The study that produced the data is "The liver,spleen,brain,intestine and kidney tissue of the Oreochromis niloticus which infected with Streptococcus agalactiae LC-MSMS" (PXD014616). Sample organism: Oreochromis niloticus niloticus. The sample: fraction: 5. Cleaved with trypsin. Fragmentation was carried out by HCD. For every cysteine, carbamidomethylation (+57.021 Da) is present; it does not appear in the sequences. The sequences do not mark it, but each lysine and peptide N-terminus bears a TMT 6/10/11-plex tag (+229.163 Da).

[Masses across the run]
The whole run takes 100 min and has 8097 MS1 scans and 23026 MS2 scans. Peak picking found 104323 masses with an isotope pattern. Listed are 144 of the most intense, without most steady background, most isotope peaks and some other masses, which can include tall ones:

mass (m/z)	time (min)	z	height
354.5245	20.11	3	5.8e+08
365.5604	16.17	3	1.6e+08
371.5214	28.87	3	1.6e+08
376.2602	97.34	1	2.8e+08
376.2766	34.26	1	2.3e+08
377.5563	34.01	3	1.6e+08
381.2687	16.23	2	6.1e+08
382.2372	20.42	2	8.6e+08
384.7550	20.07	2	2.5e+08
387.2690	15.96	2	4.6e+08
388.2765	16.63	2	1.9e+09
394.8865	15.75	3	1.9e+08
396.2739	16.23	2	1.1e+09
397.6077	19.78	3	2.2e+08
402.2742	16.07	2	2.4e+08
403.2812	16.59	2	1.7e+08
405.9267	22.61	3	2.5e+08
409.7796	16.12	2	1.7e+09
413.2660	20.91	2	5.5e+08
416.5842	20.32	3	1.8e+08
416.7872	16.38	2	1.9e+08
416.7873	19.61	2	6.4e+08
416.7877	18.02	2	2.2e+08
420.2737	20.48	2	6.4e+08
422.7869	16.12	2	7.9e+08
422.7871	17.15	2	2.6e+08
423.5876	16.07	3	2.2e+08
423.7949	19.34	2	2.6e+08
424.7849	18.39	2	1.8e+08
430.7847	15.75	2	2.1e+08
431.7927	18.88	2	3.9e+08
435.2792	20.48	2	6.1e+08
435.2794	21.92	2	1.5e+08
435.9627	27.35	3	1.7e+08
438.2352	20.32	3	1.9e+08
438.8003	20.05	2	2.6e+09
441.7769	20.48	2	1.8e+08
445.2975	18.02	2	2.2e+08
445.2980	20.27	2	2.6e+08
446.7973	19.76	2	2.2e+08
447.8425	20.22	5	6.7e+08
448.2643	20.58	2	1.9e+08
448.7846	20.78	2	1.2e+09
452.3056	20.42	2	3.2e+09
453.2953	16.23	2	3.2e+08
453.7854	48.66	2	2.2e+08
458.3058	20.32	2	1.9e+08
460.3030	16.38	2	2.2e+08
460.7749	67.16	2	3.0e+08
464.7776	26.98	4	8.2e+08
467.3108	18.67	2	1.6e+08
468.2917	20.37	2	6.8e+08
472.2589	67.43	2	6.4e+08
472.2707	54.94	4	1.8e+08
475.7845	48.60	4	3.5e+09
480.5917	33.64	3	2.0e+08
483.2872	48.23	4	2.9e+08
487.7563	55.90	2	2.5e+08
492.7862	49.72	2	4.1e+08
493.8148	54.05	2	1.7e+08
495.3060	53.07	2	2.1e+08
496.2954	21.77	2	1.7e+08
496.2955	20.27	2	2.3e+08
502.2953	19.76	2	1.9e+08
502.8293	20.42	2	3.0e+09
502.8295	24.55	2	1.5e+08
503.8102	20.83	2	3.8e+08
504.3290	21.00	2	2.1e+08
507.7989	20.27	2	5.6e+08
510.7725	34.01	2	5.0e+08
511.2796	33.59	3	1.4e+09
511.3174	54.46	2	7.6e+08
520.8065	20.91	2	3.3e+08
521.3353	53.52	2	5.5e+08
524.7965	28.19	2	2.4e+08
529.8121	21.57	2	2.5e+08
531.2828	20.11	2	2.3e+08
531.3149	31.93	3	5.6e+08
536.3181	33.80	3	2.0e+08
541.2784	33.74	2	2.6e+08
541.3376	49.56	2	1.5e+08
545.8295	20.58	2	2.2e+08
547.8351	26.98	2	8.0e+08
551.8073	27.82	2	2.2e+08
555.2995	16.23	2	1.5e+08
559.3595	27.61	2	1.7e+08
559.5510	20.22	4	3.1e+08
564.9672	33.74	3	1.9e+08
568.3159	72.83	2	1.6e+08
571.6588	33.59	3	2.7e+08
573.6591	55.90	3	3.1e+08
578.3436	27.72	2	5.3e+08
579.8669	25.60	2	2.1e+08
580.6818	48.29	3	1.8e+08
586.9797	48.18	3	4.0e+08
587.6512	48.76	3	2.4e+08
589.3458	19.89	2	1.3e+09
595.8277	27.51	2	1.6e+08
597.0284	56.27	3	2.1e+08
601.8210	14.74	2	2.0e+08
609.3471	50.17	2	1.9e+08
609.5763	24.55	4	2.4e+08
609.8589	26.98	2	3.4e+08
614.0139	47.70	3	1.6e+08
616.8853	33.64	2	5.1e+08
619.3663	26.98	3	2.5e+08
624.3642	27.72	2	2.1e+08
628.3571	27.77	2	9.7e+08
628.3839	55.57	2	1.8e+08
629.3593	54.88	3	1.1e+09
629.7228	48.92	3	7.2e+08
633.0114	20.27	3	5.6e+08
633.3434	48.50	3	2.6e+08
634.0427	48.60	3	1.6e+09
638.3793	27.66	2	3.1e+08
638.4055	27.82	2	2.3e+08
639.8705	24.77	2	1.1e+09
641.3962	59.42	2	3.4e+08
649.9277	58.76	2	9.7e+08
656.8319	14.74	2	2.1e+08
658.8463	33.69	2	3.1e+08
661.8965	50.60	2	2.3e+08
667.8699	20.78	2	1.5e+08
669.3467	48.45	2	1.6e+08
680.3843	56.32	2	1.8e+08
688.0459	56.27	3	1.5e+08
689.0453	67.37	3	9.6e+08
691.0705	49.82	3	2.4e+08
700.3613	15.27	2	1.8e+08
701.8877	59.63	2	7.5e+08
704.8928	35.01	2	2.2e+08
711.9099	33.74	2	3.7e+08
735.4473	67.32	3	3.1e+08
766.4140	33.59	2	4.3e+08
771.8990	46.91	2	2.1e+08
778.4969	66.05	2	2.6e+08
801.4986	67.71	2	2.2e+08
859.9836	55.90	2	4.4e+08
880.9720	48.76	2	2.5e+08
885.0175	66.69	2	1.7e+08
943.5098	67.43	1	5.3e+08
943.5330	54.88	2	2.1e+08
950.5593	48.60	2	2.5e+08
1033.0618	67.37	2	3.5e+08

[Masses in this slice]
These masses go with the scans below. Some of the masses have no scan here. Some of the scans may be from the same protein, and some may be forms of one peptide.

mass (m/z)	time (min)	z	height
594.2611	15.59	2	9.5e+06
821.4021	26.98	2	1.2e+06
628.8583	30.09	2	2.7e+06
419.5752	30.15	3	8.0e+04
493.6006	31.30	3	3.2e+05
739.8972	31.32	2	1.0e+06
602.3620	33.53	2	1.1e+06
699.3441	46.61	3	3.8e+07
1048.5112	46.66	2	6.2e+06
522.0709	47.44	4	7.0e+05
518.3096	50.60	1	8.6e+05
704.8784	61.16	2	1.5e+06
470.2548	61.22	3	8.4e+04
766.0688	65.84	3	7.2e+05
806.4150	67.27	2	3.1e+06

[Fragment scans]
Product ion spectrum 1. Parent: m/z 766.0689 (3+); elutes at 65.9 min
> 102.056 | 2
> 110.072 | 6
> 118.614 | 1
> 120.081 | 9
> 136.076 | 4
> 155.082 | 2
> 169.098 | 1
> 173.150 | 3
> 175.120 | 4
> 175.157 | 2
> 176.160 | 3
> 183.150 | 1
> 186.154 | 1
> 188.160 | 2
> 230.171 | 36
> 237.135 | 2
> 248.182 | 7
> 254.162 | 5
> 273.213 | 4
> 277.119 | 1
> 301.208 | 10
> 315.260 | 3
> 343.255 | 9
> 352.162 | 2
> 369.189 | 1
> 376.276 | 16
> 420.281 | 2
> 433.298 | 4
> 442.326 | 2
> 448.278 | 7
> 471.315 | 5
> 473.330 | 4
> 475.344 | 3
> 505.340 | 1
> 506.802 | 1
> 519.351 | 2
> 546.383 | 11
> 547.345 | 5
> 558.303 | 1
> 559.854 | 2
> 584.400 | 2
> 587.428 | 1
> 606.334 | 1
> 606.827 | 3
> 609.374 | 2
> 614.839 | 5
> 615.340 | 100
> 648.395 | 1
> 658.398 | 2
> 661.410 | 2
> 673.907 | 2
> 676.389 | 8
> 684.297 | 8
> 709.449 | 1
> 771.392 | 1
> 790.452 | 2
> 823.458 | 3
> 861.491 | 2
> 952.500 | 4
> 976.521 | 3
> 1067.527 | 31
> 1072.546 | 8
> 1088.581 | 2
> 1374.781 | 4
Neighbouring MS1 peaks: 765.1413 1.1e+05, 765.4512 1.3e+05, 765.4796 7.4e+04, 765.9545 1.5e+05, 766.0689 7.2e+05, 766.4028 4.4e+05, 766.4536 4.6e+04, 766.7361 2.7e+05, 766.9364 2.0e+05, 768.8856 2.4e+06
Proposed peptide: AFVEFEDPRDAEDAVK
Estimated confidence: 0.99
From: Serine and arginine rich splicing factor 7a (srsf7a, I3IYM5)
Matched peaks:
> 102.056 | 2 = immonium E
> 110.072 | 6 = ?
> 118.614 | 1 = ?
> 120.081 | 9 = immonium F
> 136.076 | 4 = ?
> 155.082 | 2 = ?
> 169.098 | 1 = ?
> 173.150 | 3 = ?
> 175.120 | 4 = ?
> 175.157 | 2 = ?
> 176.160 | 3 = ?
> 183.150 | 1 = ?
> 186.154 | 1 = ?
> 188.160 | 2 = ?
> 230.171 | 36 = tag ion
> 237.135 | 2 = ?
> 248.182 | 7 = ?
> 254.162 | 5 = int. PR
> 273.213 | 4 = a1
> 277.119 | 1 = int. EF
> 301.208 | 10 = b1
> 315.260 | 3 = ?
> 343.255 | 9 = ?
> 352.162 | 2 = ?
> 369.189 | 1 = int. DPR
> 376.276 | 16 = y1
> 420.281 | 2 = a2
> 433.298 | 4 = ?
> 442.326 | 2 = ?
> 448.278 | 7 = b2
> 471.315 | 5 = ?
> 473.330 | 4 = ?
> 475.344 | 3 = y2
> 505.340 | 1 = ?
> 506.802 | 1 = ?
> 519.351 | 2 = a3
> 546.383 | 11 = y3
> 547.345 | 5 = b3
> 558.303 | 1 = y8-17^2
> 559.854 | 2 = ?
> 584.400 | 2 = ?
> 587.428 | 1 = ?
> 606.334 | 1 = y9-18^2
> 606.827 | 3 = y9-17^2
> 609.374 | 2 = ?
> 614.839 | 5 = ?
> 615.340 | 100 = y9^2
> 648.395 | 1 = a4
> 658.398 | 2 = ?
> 661.410 | 2 = y4
> 673.907 | 2 = ?
> 676.389 | 8 = b4
> 684.297 | 8 = int. PRDAED
> 709.449 | 1 = ?
> 771.392 | 1 = ?
> 790.452 | 2 = y5
> 823.458 | 3 = b5
> 861.491 | 2 = y6
> 952.500 | 4 = b6
> 976.521 | 3 = y7
> 1067.527 | 31 = b7
> 1072.546 | 8 = ?
> 1088.581 | 2 = ?
> 1374.781 | 4 = ?

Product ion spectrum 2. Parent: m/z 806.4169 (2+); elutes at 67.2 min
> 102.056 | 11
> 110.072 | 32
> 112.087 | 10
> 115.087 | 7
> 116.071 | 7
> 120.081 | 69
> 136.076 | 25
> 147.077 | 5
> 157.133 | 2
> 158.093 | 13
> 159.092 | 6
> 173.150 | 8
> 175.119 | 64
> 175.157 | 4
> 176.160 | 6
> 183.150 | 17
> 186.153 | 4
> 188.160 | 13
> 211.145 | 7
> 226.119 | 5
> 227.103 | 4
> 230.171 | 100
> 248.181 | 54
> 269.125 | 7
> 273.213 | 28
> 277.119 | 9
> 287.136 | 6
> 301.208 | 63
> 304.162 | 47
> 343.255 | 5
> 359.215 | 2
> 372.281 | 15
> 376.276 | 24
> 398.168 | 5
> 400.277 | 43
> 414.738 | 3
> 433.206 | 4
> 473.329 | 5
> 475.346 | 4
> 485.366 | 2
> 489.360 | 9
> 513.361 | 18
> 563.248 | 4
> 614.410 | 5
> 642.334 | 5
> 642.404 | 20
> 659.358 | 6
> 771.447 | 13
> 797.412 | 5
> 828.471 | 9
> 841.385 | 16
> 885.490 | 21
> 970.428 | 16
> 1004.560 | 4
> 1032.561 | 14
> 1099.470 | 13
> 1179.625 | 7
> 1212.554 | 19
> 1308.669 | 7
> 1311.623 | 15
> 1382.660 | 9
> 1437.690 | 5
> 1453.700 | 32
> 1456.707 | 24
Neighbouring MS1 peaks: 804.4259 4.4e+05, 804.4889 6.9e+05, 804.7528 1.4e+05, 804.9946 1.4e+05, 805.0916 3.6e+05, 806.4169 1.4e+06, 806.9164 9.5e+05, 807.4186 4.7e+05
Proposed peptide: AVLEEGGFFEER
Estimated confidence: 0.99
From: PDZ and LIM domain protein 7 (PDLIM7, A0A669DB89)
Matched peaks:
> 102.056 | 11 = immonium E
> 110.072 | 32 = ?
> 112.087 | 10 = immonium R-17
> 115.087 | 7 = ?
> 116.071 | 7 = ?
> 120.081 | 69 = immonium F
> 136.076 | 25 = ?
> 147.077 | 5 = ?
> 157.133 | 2 = ?
> 158.093 | 13 = y1-17
> 159.092 | 6 = ?
> 173.150 | 8 = ?
> 175.119 | 64 = y1
> 175.157 | 4 = ?
> 176.160 | 6 = ?
> 183.150 | 17 = ?
> 186.153 | 4 = ?
> 188.160 | 13 = ?
> 211.145 | 7 = ?
> 226.119 | 5 = ?
> 227.103 | 4 = ?
> 230.171 | 100 = tag ion
> 248.181 | 54 = ?
> 269.125 | 7 = ?
> 273.213 | 28 = a1
> 277.119 | 9 = int. FE
> 287.136 | 6 = y2-17
> 301.208 | 63 = b1
> 304.162 | 47 = y2
> 343.255 | 5 = ?
> 359.215 | 2 = ?
> 372.281 | 15 = a2
> 376.276 | 24 = ?
> 398.168 | 5 = ?
> 400.277 | 43 = b2
> 414.738 | 3 = ?
> 433.206 | 4 = y3
> 473.329 | 5 = ?
> 475.346 | 4 = ?
> 485.366 | 2 = a3
> 489.360 | 9 = ?
> 513.361 | 18 = b3
> 563.248 | 4 = y4-17
> 614.410 | 5 = a4
> 642.334 | 5 = ?
> 642.404 | 20 = b4
> 659.358 | 6 = ?
> 771.447 | 13 = b5
> 797.412 | 5 = precursor-18^2
> 828.471 | 9 = b6
> 841.385 | 16 = y7
> 885.490 | 21 = b7
> 970.428 | 16 = y8
> 1004.560 | 4 = a8
> 1032.561 | 14 = b8
> 1099.470 | 13 = y9
> 1179.625 | 7 = b9
> 1212.554 | 19 = y10
> 1308.669 | 7 = b10
> 1311.623 | 15 = y11
> 1382.660 | 9 = ?
> 1437.690 | 5 = ?
> 1453.700 | 32 = ?
> 1456.707 | 24 = ?

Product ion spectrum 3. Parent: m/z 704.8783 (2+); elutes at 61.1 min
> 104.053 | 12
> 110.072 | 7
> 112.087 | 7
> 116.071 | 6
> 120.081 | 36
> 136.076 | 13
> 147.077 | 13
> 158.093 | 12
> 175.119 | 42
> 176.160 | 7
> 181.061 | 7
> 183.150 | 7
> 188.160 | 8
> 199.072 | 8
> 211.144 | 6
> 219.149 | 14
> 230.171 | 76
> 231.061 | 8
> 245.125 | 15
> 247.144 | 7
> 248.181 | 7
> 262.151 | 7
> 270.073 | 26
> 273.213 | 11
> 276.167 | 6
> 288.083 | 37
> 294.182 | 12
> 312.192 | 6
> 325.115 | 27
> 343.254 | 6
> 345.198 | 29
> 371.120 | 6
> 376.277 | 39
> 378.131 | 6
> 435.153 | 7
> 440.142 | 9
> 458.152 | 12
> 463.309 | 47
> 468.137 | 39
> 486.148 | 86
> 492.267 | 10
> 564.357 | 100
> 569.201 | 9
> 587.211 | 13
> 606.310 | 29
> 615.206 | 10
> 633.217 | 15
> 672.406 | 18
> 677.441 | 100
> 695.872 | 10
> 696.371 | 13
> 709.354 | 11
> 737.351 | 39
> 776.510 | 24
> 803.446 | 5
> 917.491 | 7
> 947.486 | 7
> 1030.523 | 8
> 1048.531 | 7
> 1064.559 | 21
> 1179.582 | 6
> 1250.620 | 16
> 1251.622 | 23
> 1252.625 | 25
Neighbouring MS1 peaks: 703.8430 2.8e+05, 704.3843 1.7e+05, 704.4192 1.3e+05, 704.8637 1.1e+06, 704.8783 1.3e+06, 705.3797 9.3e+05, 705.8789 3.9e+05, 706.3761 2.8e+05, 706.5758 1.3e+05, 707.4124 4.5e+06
Proposed peptide: DFNMPLTVSR
Estimated confidence: 0.99
From: PDZ and LIM domain protein 7 (PDLIM7, A0A669DB89)
Matched peaks:
> 104.053 | 12 = immonium M
> 110.072 | 7 = ?
> 112.087 | 7 = immonium R-17
> 116.071 | 6 = ?
> 120.081 | 36 = immonium F
> 136.076 | 13 = ?
> 147.077 | 13 = ?
> 158.093 | 12 = y1-17
> 175.119 | 42 = y1
> 176.160 | 7 = ?
> 181.061 | 7 = ?
> 183.150 | 7 = ?
> 188.160 | 8 = ?
> 199.072 | 8 = ?
> 211.144 | 6 = ?
> 219.149 | 14 = ?
> 230.171 | 76 = tag ion
> 231.061 | 8 = ?
> 245.125 | 15 = y2-17
> 247.144 | 7 = ?
> 248.181 | 7 = ?
> 262.151 | 7 = y2
> 270.073 | 26 = ?
> 273.213 | 11 = ?
> 276.167 | 6 = ?
> 288.083 | 37 = ?
> 294.182 | 12 = int. PLT-18
> 312.192 | 6 = int. PLT
> 325.115 | 27 = ?
> 343.254 | 6 = ?
> 345.198 | 29 = b1
> 371.120 | 6 = ?
> 376.277 | 39 = ?
> 378.131 | 6 = ?
> 435.153 | 7 = ?
> 440.142 | 9 = ?
> 458.152 | 12 = ?
> 463.309 | 47 = ?
> 468.137 | 39 = ?
> 486.148 | 86 = ?
> 492.267 | 10 = b2
> 564.357 | 100 = ?
> 569.201 | 9 = ?
> 587.211 | 13 = ?
> 606.310 | 29 = b3
> 615.206 | 10 = ?
> 633.217 | 15 = ?
> 672.406 | 18 = y6
> 677.441 | 100 = ?
> 695.872 | 10 = precursor-18^2
> 696.371 | 13 = precursor-17^2
> 709.354 | 11 = a4
> 737.351 | 39 = b4
> 776.510 | 24 = ?
> 803.446 | 5 = y7
> 917.491 | 7 = y8
> 947.486 | 7 = b6
> 1030.523 | 8 = b7-18
> 1048.531 | 7 = b7
> 1064.559 | 21 = y9
> 1179.582 | 6 = ?
> 1250.620 | 16 = ?
> 1251.622 | 23 = ?
> 1252.625 | 25 = ?

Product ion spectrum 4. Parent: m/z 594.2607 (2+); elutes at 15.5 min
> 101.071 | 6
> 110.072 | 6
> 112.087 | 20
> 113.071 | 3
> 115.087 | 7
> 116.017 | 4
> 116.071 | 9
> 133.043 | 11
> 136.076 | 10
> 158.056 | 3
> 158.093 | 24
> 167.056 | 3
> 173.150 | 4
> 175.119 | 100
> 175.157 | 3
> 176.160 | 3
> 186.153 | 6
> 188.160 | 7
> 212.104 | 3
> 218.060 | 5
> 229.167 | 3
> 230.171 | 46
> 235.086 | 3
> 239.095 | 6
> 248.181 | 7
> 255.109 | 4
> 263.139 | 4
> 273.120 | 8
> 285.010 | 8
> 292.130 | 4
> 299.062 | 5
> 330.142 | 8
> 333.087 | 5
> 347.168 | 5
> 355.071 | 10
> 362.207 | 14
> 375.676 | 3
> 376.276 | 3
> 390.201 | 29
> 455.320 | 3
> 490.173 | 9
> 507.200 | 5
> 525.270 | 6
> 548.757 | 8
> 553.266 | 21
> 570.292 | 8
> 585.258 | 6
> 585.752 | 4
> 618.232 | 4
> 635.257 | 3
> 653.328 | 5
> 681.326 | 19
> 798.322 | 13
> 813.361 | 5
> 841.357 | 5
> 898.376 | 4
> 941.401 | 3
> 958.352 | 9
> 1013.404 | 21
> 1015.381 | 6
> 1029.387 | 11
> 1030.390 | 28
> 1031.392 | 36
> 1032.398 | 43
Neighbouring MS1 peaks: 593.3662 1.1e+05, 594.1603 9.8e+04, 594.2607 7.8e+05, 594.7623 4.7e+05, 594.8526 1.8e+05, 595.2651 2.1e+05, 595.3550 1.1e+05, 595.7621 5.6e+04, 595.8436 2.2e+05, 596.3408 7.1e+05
Proposed peptide: CYQCGDR
Estimated confidence: 0.99
From: Serine and arginine rich splicing factor 7a (srsf7a, I3IYM5)
Matched peaks:
> 101.071 | 6 = immonium Q
> 110.072 | 6 = ?
> 112.087 | 20 = immonium R-17
> 113.071 | 3 = ?
> 115.087 | 7 = ?
> 116.017 | 4 = ?
> 116.071 | 9 = ?
> 133.043 | 11 = immonium C(cam)
> 136.076 | 10 = immonium Y
> 158.056 | 3 = ?
> 158.093 | 24 = y1-17
> 167.056 | 3 = ?
> 173.150 | 4 = ?
> 175.119 | 100 = y1
> 175.157 | 3 = ?
> 176.160 | 3 = ?
> 186.153 | 6 = ?
> 188.160 | 7 = ?
> 212.104 | 3 = ?
> 218.060 | 5 = int. CG
> 229.167 | 3 = ?
> 230.171 | 46 = tag ion
> 235.086 | 3 = ?
> 239.095 | 6 = ?
> 248.181 | 7 = ?
> 255.109 | 4 = ?
> 263.139 | 4 = ?
> 273.120 | 8 = y2-17
> 285.010 | 8 = ?
> 292.130 | 4 = int. YQ
> 299.062 | 5 = ?
> 330.142 | 8 = y3-17
> 333.087 | 5 = int. CGD
> 347.168 | 5 = y3
> 355.071 | 10 = ?
> 362.207 | 14 = a1
> 375.676 | 3 = ?
> 376.276 | 3 = ?
> 390.201 | 29 = b1
> 455.320 | 3 = ?
> 490.173 | 9 = y4-17
> 507.200 | 5 = y4
> 525.270 | 6 = a2
> 548.757 | 8 = ?
> 553.266 | 21 = b2
> 570.292 | 8 = ?
> 585.258 | 6 = precursor-18^2
> 585.752 | 4 = precursor-17^2
> 618.232 | 4 = y5-17
> 635.257 | 3 = y5
> 653.328 | 5 = a3
> 681.326 | 19 = b3
> 798.322 | 13 = y6
> 813.361 | 5 = a4
> 841.357 | 5 = b4
> 898.376 | 4 = b5
> 941.401 | 3 = ?
> 958.352 | 9 = ?
> 1013.404 | 21 = b6
> 1015.381 | 6 = ?
> 1029.387 | 11 = ?
> 1030.390 | 28 = ?
> 1031.392 | 36 = ?
> 1032.398 | 43 = ?

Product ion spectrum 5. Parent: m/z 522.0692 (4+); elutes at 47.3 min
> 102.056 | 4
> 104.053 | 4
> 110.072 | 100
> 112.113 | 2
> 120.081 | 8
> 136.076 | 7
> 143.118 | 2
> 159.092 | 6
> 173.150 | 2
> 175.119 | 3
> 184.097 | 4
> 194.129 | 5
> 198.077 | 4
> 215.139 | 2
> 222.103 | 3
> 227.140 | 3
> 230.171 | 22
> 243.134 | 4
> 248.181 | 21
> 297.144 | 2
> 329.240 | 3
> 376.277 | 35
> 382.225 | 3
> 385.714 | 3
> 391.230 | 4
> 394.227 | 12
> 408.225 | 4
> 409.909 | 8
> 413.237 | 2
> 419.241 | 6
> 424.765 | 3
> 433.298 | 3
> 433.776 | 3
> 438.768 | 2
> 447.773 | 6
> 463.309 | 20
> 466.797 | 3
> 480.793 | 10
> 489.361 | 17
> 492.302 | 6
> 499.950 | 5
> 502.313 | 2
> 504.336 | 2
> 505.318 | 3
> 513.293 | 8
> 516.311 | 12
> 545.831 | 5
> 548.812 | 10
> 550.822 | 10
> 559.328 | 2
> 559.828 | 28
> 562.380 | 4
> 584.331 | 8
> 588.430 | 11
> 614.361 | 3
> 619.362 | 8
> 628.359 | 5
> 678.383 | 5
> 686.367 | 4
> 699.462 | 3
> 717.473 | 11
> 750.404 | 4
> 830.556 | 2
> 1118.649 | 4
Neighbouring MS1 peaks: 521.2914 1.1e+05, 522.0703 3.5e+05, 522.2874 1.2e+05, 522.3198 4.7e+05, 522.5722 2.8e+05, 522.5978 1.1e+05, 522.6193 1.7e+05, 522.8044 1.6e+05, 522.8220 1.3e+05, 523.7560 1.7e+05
Proposed peptide: unidentified

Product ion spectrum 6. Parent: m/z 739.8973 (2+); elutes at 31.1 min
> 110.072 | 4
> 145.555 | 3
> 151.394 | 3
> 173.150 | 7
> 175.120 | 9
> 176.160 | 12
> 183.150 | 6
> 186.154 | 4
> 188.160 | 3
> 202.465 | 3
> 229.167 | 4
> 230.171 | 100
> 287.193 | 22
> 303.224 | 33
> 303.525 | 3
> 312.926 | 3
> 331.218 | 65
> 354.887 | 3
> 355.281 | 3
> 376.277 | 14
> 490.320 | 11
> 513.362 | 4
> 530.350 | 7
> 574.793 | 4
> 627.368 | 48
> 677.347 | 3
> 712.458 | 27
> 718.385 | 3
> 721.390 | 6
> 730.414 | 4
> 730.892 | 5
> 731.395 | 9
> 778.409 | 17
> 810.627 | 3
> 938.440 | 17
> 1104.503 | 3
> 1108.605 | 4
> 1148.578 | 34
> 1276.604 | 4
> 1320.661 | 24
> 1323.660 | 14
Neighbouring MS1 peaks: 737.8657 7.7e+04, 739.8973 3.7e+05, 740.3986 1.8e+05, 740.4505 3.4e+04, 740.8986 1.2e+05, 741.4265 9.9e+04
Proposed peptide: TPICGACNK
Estimated confidence: 0.99
From: PDZ and LIM domain protein 7 (PDLIM7, A0A669DB89)
Matched peaks:
> 110.072 | 4 = ?
> 145.555 | 3 = ?
> 151.394 | 3 = ?
> 173.150 | 7 = ?
> 175.120 | 9 = ?
> 176.160 | 12 = ?
> 183.150 | 6 = ?
> 186.154 | 4 = ?
> 188.160 | 3 = ?
> 202.465 | 3 = ?
> 229.167 | 4 = ?
> 230.171 | 100 = tag ion
> 287.193 | 22 = ?
> 303.224 | 33 = a1
> 303.525 | 3 = ?
> 312.926 | 3 = ?
> 331.218 | 65 = b1
> 354.887 | 3 = ?
> 355.281 | 3 = ?
> 376.277 | 14 = y1
> 490.320 | 11 = y2
> 513.362 | 4 = a3
> 530.350 | 7 = ?
> 574.793 | 4 = y8^2
> 627.368 | 48 = ?
> 677.347 | 3 = ?
> 712.458 | 27 = ?
> 718.385 | 3 = ?
> 721.390 | 6 = y4
> 730.414 | 4 = ?
> 730.892 | 5 = precursor-18^2
> 731.395 | 9 = ?
> 778.409 | 17 = y5
> 810.627 | 3 = ?
> 938.440 | 17 = y6
> 1104.503 | 3 = ?
> 1108.605 | 4 = ?
> 1148.578 | 34 = y8
> 1276.604 | 4 = ?
> 1320.661 | 24 = ?
> 1323.660 | 14 = ?

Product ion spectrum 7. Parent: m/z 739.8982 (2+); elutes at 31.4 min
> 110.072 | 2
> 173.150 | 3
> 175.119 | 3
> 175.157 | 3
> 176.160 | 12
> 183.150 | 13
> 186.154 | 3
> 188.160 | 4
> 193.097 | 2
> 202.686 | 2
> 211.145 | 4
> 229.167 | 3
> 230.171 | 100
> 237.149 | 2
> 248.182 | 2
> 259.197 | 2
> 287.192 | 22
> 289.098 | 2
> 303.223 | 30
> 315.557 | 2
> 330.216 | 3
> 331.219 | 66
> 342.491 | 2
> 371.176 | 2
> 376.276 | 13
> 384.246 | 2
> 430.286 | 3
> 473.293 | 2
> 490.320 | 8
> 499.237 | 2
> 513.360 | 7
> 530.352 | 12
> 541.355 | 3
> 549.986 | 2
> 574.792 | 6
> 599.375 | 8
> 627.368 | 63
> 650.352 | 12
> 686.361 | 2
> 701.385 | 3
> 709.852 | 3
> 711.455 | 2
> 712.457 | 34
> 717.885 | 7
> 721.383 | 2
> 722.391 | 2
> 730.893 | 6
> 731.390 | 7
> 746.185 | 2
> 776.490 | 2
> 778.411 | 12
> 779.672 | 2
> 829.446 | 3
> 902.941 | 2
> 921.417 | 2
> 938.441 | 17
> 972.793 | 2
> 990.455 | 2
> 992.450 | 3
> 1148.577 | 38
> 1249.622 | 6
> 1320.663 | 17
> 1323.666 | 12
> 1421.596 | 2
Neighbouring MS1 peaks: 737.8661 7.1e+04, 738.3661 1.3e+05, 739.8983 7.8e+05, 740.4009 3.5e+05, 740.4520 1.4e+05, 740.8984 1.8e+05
The same precursor as scan 6 and at about the same time. Shared peaks include scan 6's b1, y1, y2, y4, y5, y6, y8 and y8^2.
Proposed peptide: TPICGACNK
Estimated confidence: 0.99
From: PDZ and LIM domain protein 7 (PDLIM7, A0A669DB89)
Matched peaks:
> 110.072 | 2 = ?
> 173.150 | 3 = ?
> 175.119 | 3 = ?
> 175.157 | 3 = ?
> 176.160 | 12 = ?
> 183.150 | 13 = ?
> 186.154 | 3 = ?
> 188.160 | 4 = ?
> 193.097 | 2 = ?
> 202.686 | 2 = ?
> 211.145 | 4 = ?
> 229.167 | 3 = ?
> 230.171 | 100 = tag ion
> 237.149 | 2 = ?
> 248.182 | 2 = ?
> 259.197 | 2 = ?
> 287.192 | 22 = ?
> 289.098 | 2 = int. CGA
> 303.223 | 30 = a1
> 315.557 | 2 = ?
> 330.216 | 3 = ?
> 331.219 | 66 = b1
> 342.491 | 2 = ?
> 371.176 | 2 = int. PIC
> 376.276 | 13 = y1
> 384.246 | 2 = ?
> 430.286 | 3 = ?
> 473.293 | 2 = y2-17
> 490.320 | 8 = y2
> 499.237 | 2 = int. PICGA
> 513.360 | 7 = a3
> 530.352 | 12 = ?
> 541.355 | 3 = b3
> 549.986 | 2 = ?
> 574.792 | 6 = y8^2
> 599.375 | 8 = ?
> 627.368 | 63 = ?
> 650.352 | 12 = y3
> 686.361 | 2 = ?
> 701.385 | 3 = b4
> 709.852 | 3 = ?
> 711.455 | 2 = ?
> 712.457 | 34 = ?
> 717.885 | 7 = ?
> 721.383 | 2 = y4
> 722.391 | 2 = ?
> 730.893 | 6 = precursor-18^2
> 731.390 | 7 = precursor-17^2
> 746.185 | 2 = ?
> 776.490 | 2 = ?
> 778.411 | 12 = y5
> 779.672 | 2 = ?
> 829.446 | 3 = b6
> 902.941 | 2 = ?
> 921.417 | 2 = y6-17
> 938.441 | 17 = y6
> 972.793 | 2 = ?
> 990.455 | 2 = ?
> 992.450 | 3 = ?
> 1148.577 | 38 = y8
> 1249.622 | 6 = ?
> 1320.663 | 17 = ?
> 1323.666 | 12 = ?
> 1421.596 | 2 = ?

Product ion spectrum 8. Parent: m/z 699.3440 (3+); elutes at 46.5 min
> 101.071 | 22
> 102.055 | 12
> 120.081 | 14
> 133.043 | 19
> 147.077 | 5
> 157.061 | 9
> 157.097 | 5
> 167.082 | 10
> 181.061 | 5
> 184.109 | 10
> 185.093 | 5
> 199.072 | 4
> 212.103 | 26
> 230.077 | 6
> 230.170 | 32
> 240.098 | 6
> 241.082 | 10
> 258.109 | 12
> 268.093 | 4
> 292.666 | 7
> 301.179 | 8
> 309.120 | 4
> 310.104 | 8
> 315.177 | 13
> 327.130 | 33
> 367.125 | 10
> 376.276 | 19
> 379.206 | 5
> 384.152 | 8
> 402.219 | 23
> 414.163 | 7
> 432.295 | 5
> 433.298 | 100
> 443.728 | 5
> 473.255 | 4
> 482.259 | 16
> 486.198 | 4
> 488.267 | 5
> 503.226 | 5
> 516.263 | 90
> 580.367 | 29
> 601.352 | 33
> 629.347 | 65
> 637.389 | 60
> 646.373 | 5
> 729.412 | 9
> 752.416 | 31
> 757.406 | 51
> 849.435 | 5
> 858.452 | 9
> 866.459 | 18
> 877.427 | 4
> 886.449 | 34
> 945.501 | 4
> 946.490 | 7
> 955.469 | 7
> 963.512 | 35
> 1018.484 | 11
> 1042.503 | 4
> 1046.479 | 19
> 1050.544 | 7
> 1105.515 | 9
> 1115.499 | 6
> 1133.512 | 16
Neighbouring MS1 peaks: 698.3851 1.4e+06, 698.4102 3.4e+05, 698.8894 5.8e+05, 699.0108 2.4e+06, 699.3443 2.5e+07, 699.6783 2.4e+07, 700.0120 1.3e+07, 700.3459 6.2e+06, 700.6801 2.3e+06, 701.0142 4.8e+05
Proposed peptide: GDNIQECSPNDGFGK
Estimated confidence: 0.75
Matched peaks:
> 101.071 | 22 = immonium Q
> 102.055 | 12 = immonium E
> 120.081 | 14 = immonium F
> 133.043 | 19 = immonium C(cam)
> 147.077 | 5 = ?
> 157.061 | 9 = ?
> 157.097 | 5 = int. SP-28
> 167.082 | 10 = int. SP-18
> 181.061 | 5 = ?
> 184.109 | 10 = int. PN-28
> 185.093 | 5 = int. SP
> 199.072 | 4 = ?
> 212.103 | 26 = int. PN
> 230.077 | 6 = int. DN
> 230.170 | 32 = tag ion
> 240.098 | 6 = int. QE-18
> 241.082 | 10 = ?
> 258.109 | 12 = int. QE
> 268.093 | 4 = ?
> 292.666 | 7 = ?
> 301.179 | 8 = ?
> 309.120 | 4 = ?
> 310.104 | 8 = ?
> 315.177 | 13 = ?
> 327.130 | 33 = int. PND
> 367.125 | 10 = ?
> 376.276 | 19 = y1
> 379.206 | 5 = ?
> 384.152 | 8 = int. PNDG
> 402.219 | 23 = b2
> 414.163 | 7 = int. SPND
> 432.295 | 5 = ?
> 433.298 | 100 = y2
> 443.728 | 5 = ?
> 473.255 | 4 = y7-18^2
> 482.259 | 16 = y7^2
> 486.198 | 4 = ?
> 488.267 | 5 = a3
> 503.226 | 5 = ?
> 516.263 | 90 = b3
> 580.367 | 29 = y3
> 601.352 | 33 = a4
> 629.347 | 65 = b4
> 637.389 | 60 = y4
> 646.373 | 5 = ?
> 729.412 | 9 = a5
> 752.416 | 31 = y5
> 757.406 | 51 = b5
> 849.435 | 5 = y6-17
> 858.452 | 9 = a6
> 866.459 | 18 = y6
> 877.427 | 4 = ?
> 886.449 | 34 = b6
> 945.501 | 4 = y7-18
> 946.490 | 7 = y7-17
> 955.469 | 7 = ?
> 963.512 | 35 = y7
> 1018.484 | 11 = a7
> 1042.503 | 4 = ?
> 1046.479 | 19 = b7
> 1050.544 | 7 = y8
> 1105.515 | 9 = a8
> 1115.499 | 6 = b8-18
> 1133.512 | 16 = b8

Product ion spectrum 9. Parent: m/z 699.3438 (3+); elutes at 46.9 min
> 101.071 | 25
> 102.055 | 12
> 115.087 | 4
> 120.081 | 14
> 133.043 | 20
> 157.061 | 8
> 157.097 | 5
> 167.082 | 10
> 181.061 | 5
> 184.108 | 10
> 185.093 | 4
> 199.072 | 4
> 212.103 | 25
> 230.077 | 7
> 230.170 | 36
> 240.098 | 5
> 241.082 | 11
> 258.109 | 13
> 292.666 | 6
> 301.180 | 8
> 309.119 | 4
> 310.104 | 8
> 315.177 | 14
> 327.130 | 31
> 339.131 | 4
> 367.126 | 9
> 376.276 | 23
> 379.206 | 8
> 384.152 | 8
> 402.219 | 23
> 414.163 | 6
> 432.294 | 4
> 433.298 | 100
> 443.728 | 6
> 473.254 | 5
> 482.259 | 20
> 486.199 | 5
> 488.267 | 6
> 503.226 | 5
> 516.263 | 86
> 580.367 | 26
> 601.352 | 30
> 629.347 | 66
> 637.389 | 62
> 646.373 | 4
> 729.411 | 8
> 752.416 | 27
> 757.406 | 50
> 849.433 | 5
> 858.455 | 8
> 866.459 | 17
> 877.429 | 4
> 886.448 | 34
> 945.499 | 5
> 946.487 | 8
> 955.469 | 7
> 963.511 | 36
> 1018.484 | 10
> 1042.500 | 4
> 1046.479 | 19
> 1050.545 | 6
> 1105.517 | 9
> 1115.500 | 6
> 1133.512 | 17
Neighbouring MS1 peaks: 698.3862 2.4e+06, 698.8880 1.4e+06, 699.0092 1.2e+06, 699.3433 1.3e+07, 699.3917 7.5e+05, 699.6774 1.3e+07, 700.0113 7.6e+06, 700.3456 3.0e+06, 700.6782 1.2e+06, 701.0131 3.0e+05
Proposed peptide: GDNIQECSPNDGFGK
Estimated confidence: 0.75
Matched peaks:
> 101.071 | 25 = immonium Q
> 102.055 | 12 = immonium E
> 115.087 | 4 = ?
> 120.081 | 14 = immonium F
> 133.043 | 20 = immonium C(cam)
> 157.061 | 8 = ?
> 157.097 | 5 = int. SP-28
> 167.082 | 10 = int. SP-18
> 181.061 | 5 = ?
> 184.108 | 10 = int. PN-28
> 185.093 | 4 = int. SP
> 199.072 | 4 = ?
> 212.103 | 25 = int. PN
> 230.077 | 7 = int. DN
> 230.170 | 36 = tag ion
> 240.098 | 5 = int. QE-18
> 241.082 | 11 = ?
> 258.109 | 13 = int. QE
> 292.666 | 6 = ?
> 301.180 | 8 = ?
> 309.119 | 4 = ?
> 310.104 | 8 = ?
> 315.177 | 14 = ?
> 327.130 | 31 = int. PND
> 339.131 | 4 = ?
> 367.126 | 9 = ?
> 376.276 | 23 = y1
> 379.206 | 8 = ?
> 384.152 | 8 = int. PNDG
> 402.219 | 23 = b2
> 414.163 | 6 = int. SPND
> 432.294 | 4 = ?
> 433.298 | 100 = y2
> 443.728 | 6 = ?
> 473.254 | 5 = y7-18^2
> 482.259 | 20 = y7^2
> 486.199 | 5 = ?
> 488.267 | 6 = a3
> 503.226 | 5 = ?
> 516.263 | 86 = b3
> 580.367 | 26 = y3
> 601.352 | 30 = a4
> 629.347 | 66 = b4
> 637.389 | 62 = y4
> 646.373 | 4 = ?
> 729.411 | 8 = a5
> 752.416 | 27 = y5
> 757.406 | 50 = b5
> 849.433 | 5 = y6-17
> 858.455 | 8 = a6
> 866.459 | 17 = y6
> 877.429 | 4 = ?
> 886.448 | 34 = b6
> 945.499 | 5 = y7-18
> 946.487 | 8 = y7-17
> 955.469 | 7 = ?
> 963.511 | 36 = y7
> 1018.484 | 10 = a7
> 1042.500 | 4 = ?
> 1046.479 | 19 = b7
> 1050.545 | 6 = y8
> 1105.517 | 9 = a8
> 1115.500 | 6 = b8-18
> 1133.512 | 17 = b8

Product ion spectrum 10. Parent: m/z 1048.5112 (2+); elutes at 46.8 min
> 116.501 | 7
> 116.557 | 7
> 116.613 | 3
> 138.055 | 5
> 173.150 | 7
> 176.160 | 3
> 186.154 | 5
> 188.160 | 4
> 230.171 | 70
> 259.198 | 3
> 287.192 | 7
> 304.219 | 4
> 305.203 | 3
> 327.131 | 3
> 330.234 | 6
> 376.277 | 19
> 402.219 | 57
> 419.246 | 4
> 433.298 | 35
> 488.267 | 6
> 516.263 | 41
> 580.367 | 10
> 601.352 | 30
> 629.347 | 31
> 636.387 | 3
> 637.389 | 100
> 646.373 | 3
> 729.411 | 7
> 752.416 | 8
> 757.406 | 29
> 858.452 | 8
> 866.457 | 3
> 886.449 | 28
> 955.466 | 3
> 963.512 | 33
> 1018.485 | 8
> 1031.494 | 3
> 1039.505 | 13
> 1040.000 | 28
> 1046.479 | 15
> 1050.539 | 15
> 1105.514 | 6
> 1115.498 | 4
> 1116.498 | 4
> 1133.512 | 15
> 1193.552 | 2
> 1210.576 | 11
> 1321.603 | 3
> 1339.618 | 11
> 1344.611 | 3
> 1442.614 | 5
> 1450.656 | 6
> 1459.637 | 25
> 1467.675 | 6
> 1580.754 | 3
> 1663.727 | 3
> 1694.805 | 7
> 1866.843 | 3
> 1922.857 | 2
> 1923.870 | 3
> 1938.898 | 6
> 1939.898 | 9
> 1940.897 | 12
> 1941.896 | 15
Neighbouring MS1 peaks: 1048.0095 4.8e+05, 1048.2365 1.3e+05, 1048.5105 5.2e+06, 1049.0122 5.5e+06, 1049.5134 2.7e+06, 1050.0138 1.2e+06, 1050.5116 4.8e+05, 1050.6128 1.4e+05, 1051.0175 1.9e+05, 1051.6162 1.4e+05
Proposed peptide: GDNIQECSPNDGFGK
Estimated confidence: 0.75
Matched peaks:
> 116.501 | 7 = ?
> 116.557 | 7 = ?
> 116.613 | 3 = ?
> 138.055 | 5 = ?
> 173.150 | 7 = ?
> 176.160 | 3 = ?
> 186.154 | 5 = ?
> 188.160 | 4 = ?
> 230.171 | 70 = tag ion
> 259.198 | 3 = a1
> 287.192 | 7 = b1
> 304.219 | 4 = ?
> 305.203 | 3 = ?
> 327.131 | 3 = int. PND
> 330.234 | 6 = ?
> 376.277 | 19 = y1
> 402.219 | 57 = b2
> 419.246 | 4 = ?
> 433.298 | 35 = y2
> 488.267 | 6 = a3
> 516.263 | 41 = b3
> 580.367 | 10 = y3
> 601.352 | 30 = a4
> 629.347 | 31 = b4
> 636.387 | 3 = ?
> 637.389 | 100 = y4
> 646.373 | 3 = ?
> 729.411 | 7 = a5
> 752.416 | 8 = y5
> 757.406 | 29 = b5
> 858.452 | 8 = a6
> 866.457 | 3 = y6
> 886.449 | 28 = b6
> 955.466 | 3 = ?
> 963.512 | 33 = y7
> 1018.485 | 8 = a7
> 1031.494 | 3 = ?
> 1039.505 | 13 = precursor-18^2
> 1040.000 | 28 = precursor-17^2
> 1046.479 | 15 = b7
> 1050.539 | 15 = y8
> 1105.514 | 6 = a8
> 1115.498 | 4 = b8-18
> 1116.498 | 4 = b8-18 M+1
> 1133.512 | 15 = b8
> 1193.552 | 2 = y9-17
> 1210.576 | 11 = y9
> 1321.603 | 3 = y10-18
> 1339.618 | 11 = y10
> 1344.611 | 3 = b10
> 1442.614 | 5 = b11-17
> 1450.656 | 6 = y11-17
> 1459.637 | 25 = b11
> 1467.675 | 6 = y11
> 1580.754 | 3 = y12
> 1663.727 | 3 = b13
> 1694.805 | 7 = y13
> 1866.843 | 3 = ?
> 1922.857 | 2 = ?
> 1923.870 | 3 = ?
> 1938.898 | 6 = ?
> 1939.898 | 9 = ?
> 1940.897 | 12 = ?
> 1941.896 | 15 = ?

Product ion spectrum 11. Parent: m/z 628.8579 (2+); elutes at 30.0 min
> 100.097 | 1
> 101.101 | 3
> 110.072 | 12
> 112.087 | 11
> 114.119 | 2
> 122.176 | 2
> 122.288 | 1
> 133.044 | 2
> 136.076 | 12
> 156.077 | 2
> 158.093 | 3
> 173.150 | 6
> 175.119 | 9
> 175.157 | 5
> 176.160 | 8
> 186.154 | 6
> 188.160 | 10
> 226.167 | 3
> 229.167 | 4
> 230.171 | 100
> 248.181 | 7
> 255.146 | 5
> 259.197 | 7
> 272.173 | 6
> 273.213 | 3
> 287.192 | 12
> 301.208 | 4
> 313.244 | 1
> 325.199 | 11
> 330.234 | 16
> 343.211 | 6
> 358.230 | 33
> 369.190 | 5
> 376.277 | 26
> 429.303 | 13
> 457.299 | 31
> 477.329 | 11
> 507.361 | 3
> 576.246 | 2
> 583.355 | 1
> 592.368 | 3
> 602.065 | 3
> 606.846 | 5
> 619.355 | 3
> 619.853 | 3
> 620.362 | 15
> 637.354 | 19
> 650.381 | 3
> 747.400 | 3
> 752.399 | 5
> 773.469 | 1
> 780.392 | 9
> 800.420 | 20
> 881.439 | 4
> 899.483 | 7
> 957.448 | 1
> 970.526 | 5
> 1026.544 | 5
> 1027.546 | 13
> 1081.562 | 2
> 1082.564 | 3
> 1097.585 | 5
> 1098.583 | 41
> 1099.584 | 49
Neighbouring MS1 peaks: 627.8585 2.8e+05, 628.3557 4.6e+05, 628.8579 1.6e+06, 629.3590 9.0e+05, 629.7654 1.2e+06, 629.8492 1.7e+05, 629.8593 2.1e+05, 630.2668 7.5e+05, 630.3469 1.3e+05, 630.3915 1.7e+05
Proposed peptide: GAVYCTK
Estimated confidence: 0.99
From: PDZ and LIM domain protein 7 (PDLIM7, A0A669DB89)
Matched peaks:
> 100.097 | 1 = ?
> 101.101 | 3 = ?
> 110.072 | 12 = ?
> 112.087 | 11 = ?
> 114.119 | 2 = ?
> 122.176 | 2 = ?
> 122.288 | 1 = ?
> 133.044 | 2 = immonium C(cam)
> 136.076 | 12 = immonium Y
> 156.077 | 2 = ?
> 158.093 | 3 = ?
> 173.150 | 6 = ?
> 175.119 | 9 = ?
> 175.157 | 5 = ?
> 176.160 | 8 = ?
> 186.154 | 6 = ?
> 188.160 | 10 = ?
> 226.167 | 3 = ?
> 229.167 | 4 = ?
> 230.171 | 100 = tag ion
> 248.181 | 7 = ?
> 255.146 | 5 = ?
> 259.197 | 7 = a1
> 272.173 | 6 = ?
> 273.213 | 3 = ?
> 287.192 | 12 = b1
> 301.208 | 4 = ?
> 313.244 | 1 = ?
> 325.199 | 11 = ?
> 330.234 | 16 = a2
> 343.211 | 6 = ?
> 358.230 | 33 = b2
> 369.190 | 5 = ?
> 376.277 | 26 = y1
> 429.303 | 13 = a3
> 457.299 | 31 = b3
> 477.329 | 11 = y2
> 507.361 | 3 = ?
> 576.246 | 2 = ?
> 583.355 | 1 = ?
> 592.368 | 3 = a4
> 602.065 | 3 = ?
> 606.846 | 5 = ?
> 619.355 | 3 = ?
> 619.853 | 3 = precursor-18^2
> 620.362 | 15 = b4
> 637.354 | 19 = y3
> 650.381 | 3 = ?
> 747.400 | 3 = ?
> 752.399 | 5 = a5
> 773.469 | 1 = ?
> 780.392 | 9 = b5
> 800.420 | 20 = y4
> 881.439 | 4 = b6
> 899.483 | 7 = y5
> 957.448 | 1 = ?
> 970.526 | 5 = y6
> 1026.544 | 5 = ?
> 1027.546 | 13 = ?
> 1081.562 | 2 = ?
> 1082.564 | 3 = ?
> 1097.585 | 5 = ?
> 1098.583 | 41 = ?
> 1099.584 | 49 = ?

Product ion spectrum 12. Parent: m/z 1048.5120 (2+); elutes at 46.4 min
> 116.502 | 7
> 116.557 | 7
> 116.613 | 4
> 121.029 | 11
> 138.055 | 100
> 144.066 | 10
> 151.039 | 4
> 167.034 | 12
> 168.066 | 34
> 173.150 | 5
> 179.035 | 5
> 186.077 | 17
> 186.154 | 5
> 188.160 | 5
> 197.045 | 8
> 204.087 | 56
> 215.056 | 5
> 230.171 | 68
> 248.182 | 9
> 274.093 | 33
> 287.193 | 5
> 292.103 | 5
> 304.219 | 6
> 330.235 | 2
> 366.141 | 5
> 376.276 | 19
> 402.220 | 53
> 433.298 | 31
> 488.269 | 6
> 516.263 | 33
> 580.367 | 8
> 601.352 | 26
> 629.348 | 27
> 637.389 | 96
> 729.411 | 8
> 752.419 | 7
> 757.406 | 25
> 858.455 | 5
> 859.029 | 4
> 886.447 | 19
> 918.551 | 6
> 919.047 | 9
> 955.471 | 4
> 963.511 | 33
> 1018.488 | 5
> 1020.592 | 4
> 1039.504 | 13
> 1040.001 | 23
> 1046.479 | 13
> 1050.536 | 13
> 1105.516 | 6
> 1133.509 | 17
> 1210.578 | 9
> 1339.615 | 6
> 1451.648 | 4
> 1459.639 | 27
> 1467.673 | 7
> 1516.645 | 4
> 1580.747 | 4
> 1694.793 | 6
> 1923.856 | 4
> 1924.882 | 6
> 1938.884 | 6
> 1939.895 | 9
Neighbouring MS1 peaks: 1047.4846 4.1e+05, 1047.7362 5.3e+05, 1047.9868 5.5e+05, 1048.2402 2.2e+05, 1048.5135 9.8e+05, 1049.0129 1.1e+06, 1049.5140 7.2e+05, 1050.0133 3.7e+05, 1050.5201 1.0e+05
Proposed peptide: GDNIQECSPNDGFGK
Estimated confidence: 0.75
Matched peaks:
> 116.502 | 7 = ?
> 116.557 | 7 = ?
> 116.613 | 4 = ?
> 121.029 | 11 = ?
> 138.055 | 100 = ?
> 144.066 | 10 = ?
> 151.039 | 4 = ?
> 167.034 | 12 = ?
> 168.066 | 34 = ?
> 173.150 | 5 = ?
> 179.035 | 5 = ?
> 186.077 | 17 = ?
> 186.154 | 5 = ?
> 188.160 | 5 = ?
> 197.045 | 8 = ?
> 204.087 | 56 = ?
> 215.056 | 5 = ?
> 230.171 | 68 = tag ion
> 248.182 | 9 = ?
> 274.093 | 33 = ?
> 287.193 | 5 = b1
> 292.103 | 5 = ?
> 304.219 | 6 = ?
> 330.235 | 2 = ?
> 366.141 | 5 = ?
> 376.276 | 19 = y1
> 402.220 | 53 = b2
> 433.298 | 31 = y2
> 488.269 | 6 = a3
> 516.263 | 33 = b3
> 580.367 | 8 = y3
> 601.352 | 26 = a4
> 629.348 | 27 = b4
> 637.389 | 96 = y4
> 729.411 | 8 = a5
> 752.419 | 7 = y5
> 757.406 | 25 = b5
> 858.455 | 5 = a6
> 859.029 | 4 = ?
> 886.447 | 19 = b6
> 918.551 | 6 = ?
> 919.047 | 9 = ?
> 955.471 | 4 = ?
> 963.511 | 33 = y7
> 1018.488 | 5 = a7
> 1020.592 | 4 = ?
> 1039.504 | 13 = precursor-18^2
> 1040.001 | 23 = precursor-17^2
> 1046.479 | 13 = b7
> 1050.536 | 13 = y8
> 1105.516 | 6 = a8
> 1133.509 | 17 = b8
> 1210.578 | 9 = y9
> 1339.615 | 6 = y10
> 1451.648 | 4 = ?
> 1459.639 | 27 = b11
> 1467.673 | 7 = y11
> 1516.645 | 4 = b12
> 1580.747 | 4 = y12
> 1694.793 | 6 = y13
> 1923.856 | 4 = ?
> 1924.882 | 6 = ?
> 1938.884 | 6 = ?
> 1939.895 | 9 = ?

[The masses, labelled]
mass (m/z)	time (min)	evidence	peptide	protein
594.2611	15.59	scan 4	CYQCGDR	srsf7a
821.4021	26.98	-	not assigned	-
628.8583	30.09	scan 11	GAVYCTK	PDLIM7
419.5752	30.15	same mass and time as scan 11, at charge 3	GAVYCTK	PDLIM7
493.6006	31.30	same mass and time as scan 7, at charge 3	TPICGACNK	PDLIM7
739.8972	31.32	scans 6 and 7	TPICGACNK	PDLIM7
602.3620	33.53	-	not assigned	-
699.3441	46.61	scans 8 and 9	GDNIQECSPNDGFGK (uncertain)	-
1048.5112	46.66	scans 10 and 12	GDNIQECSPNDGFGK (uncertain)	-
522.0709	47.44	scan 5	not assigned	-
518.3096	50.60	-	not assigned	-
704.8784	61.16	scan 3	DFNMPLTVSR	PDLIM7
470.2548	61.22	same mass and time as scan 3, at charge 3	DFNMPLTVSR	PDLIM7
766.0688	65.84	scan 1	AFVEFEDPRDAEDAVK	srsf7a
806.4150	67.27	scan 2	AVLEEGGFFEER	PDLIM7

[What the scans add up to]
- Scans 1 and 4: 2 peptides of Serine and arginine rich splicing factor 7a (srsf7a, I3IYM5). These scans cover residues 55-70 and 109-115 of its 254 residues.
- Scans 2, 3, 6, 7 and 11: 4 peptides of PDZ and LIM domain protein 7 (PDLIM7, A0A669DB89). These scans cover residues 34-43, 257-265 and 291-309 of its 456 residues.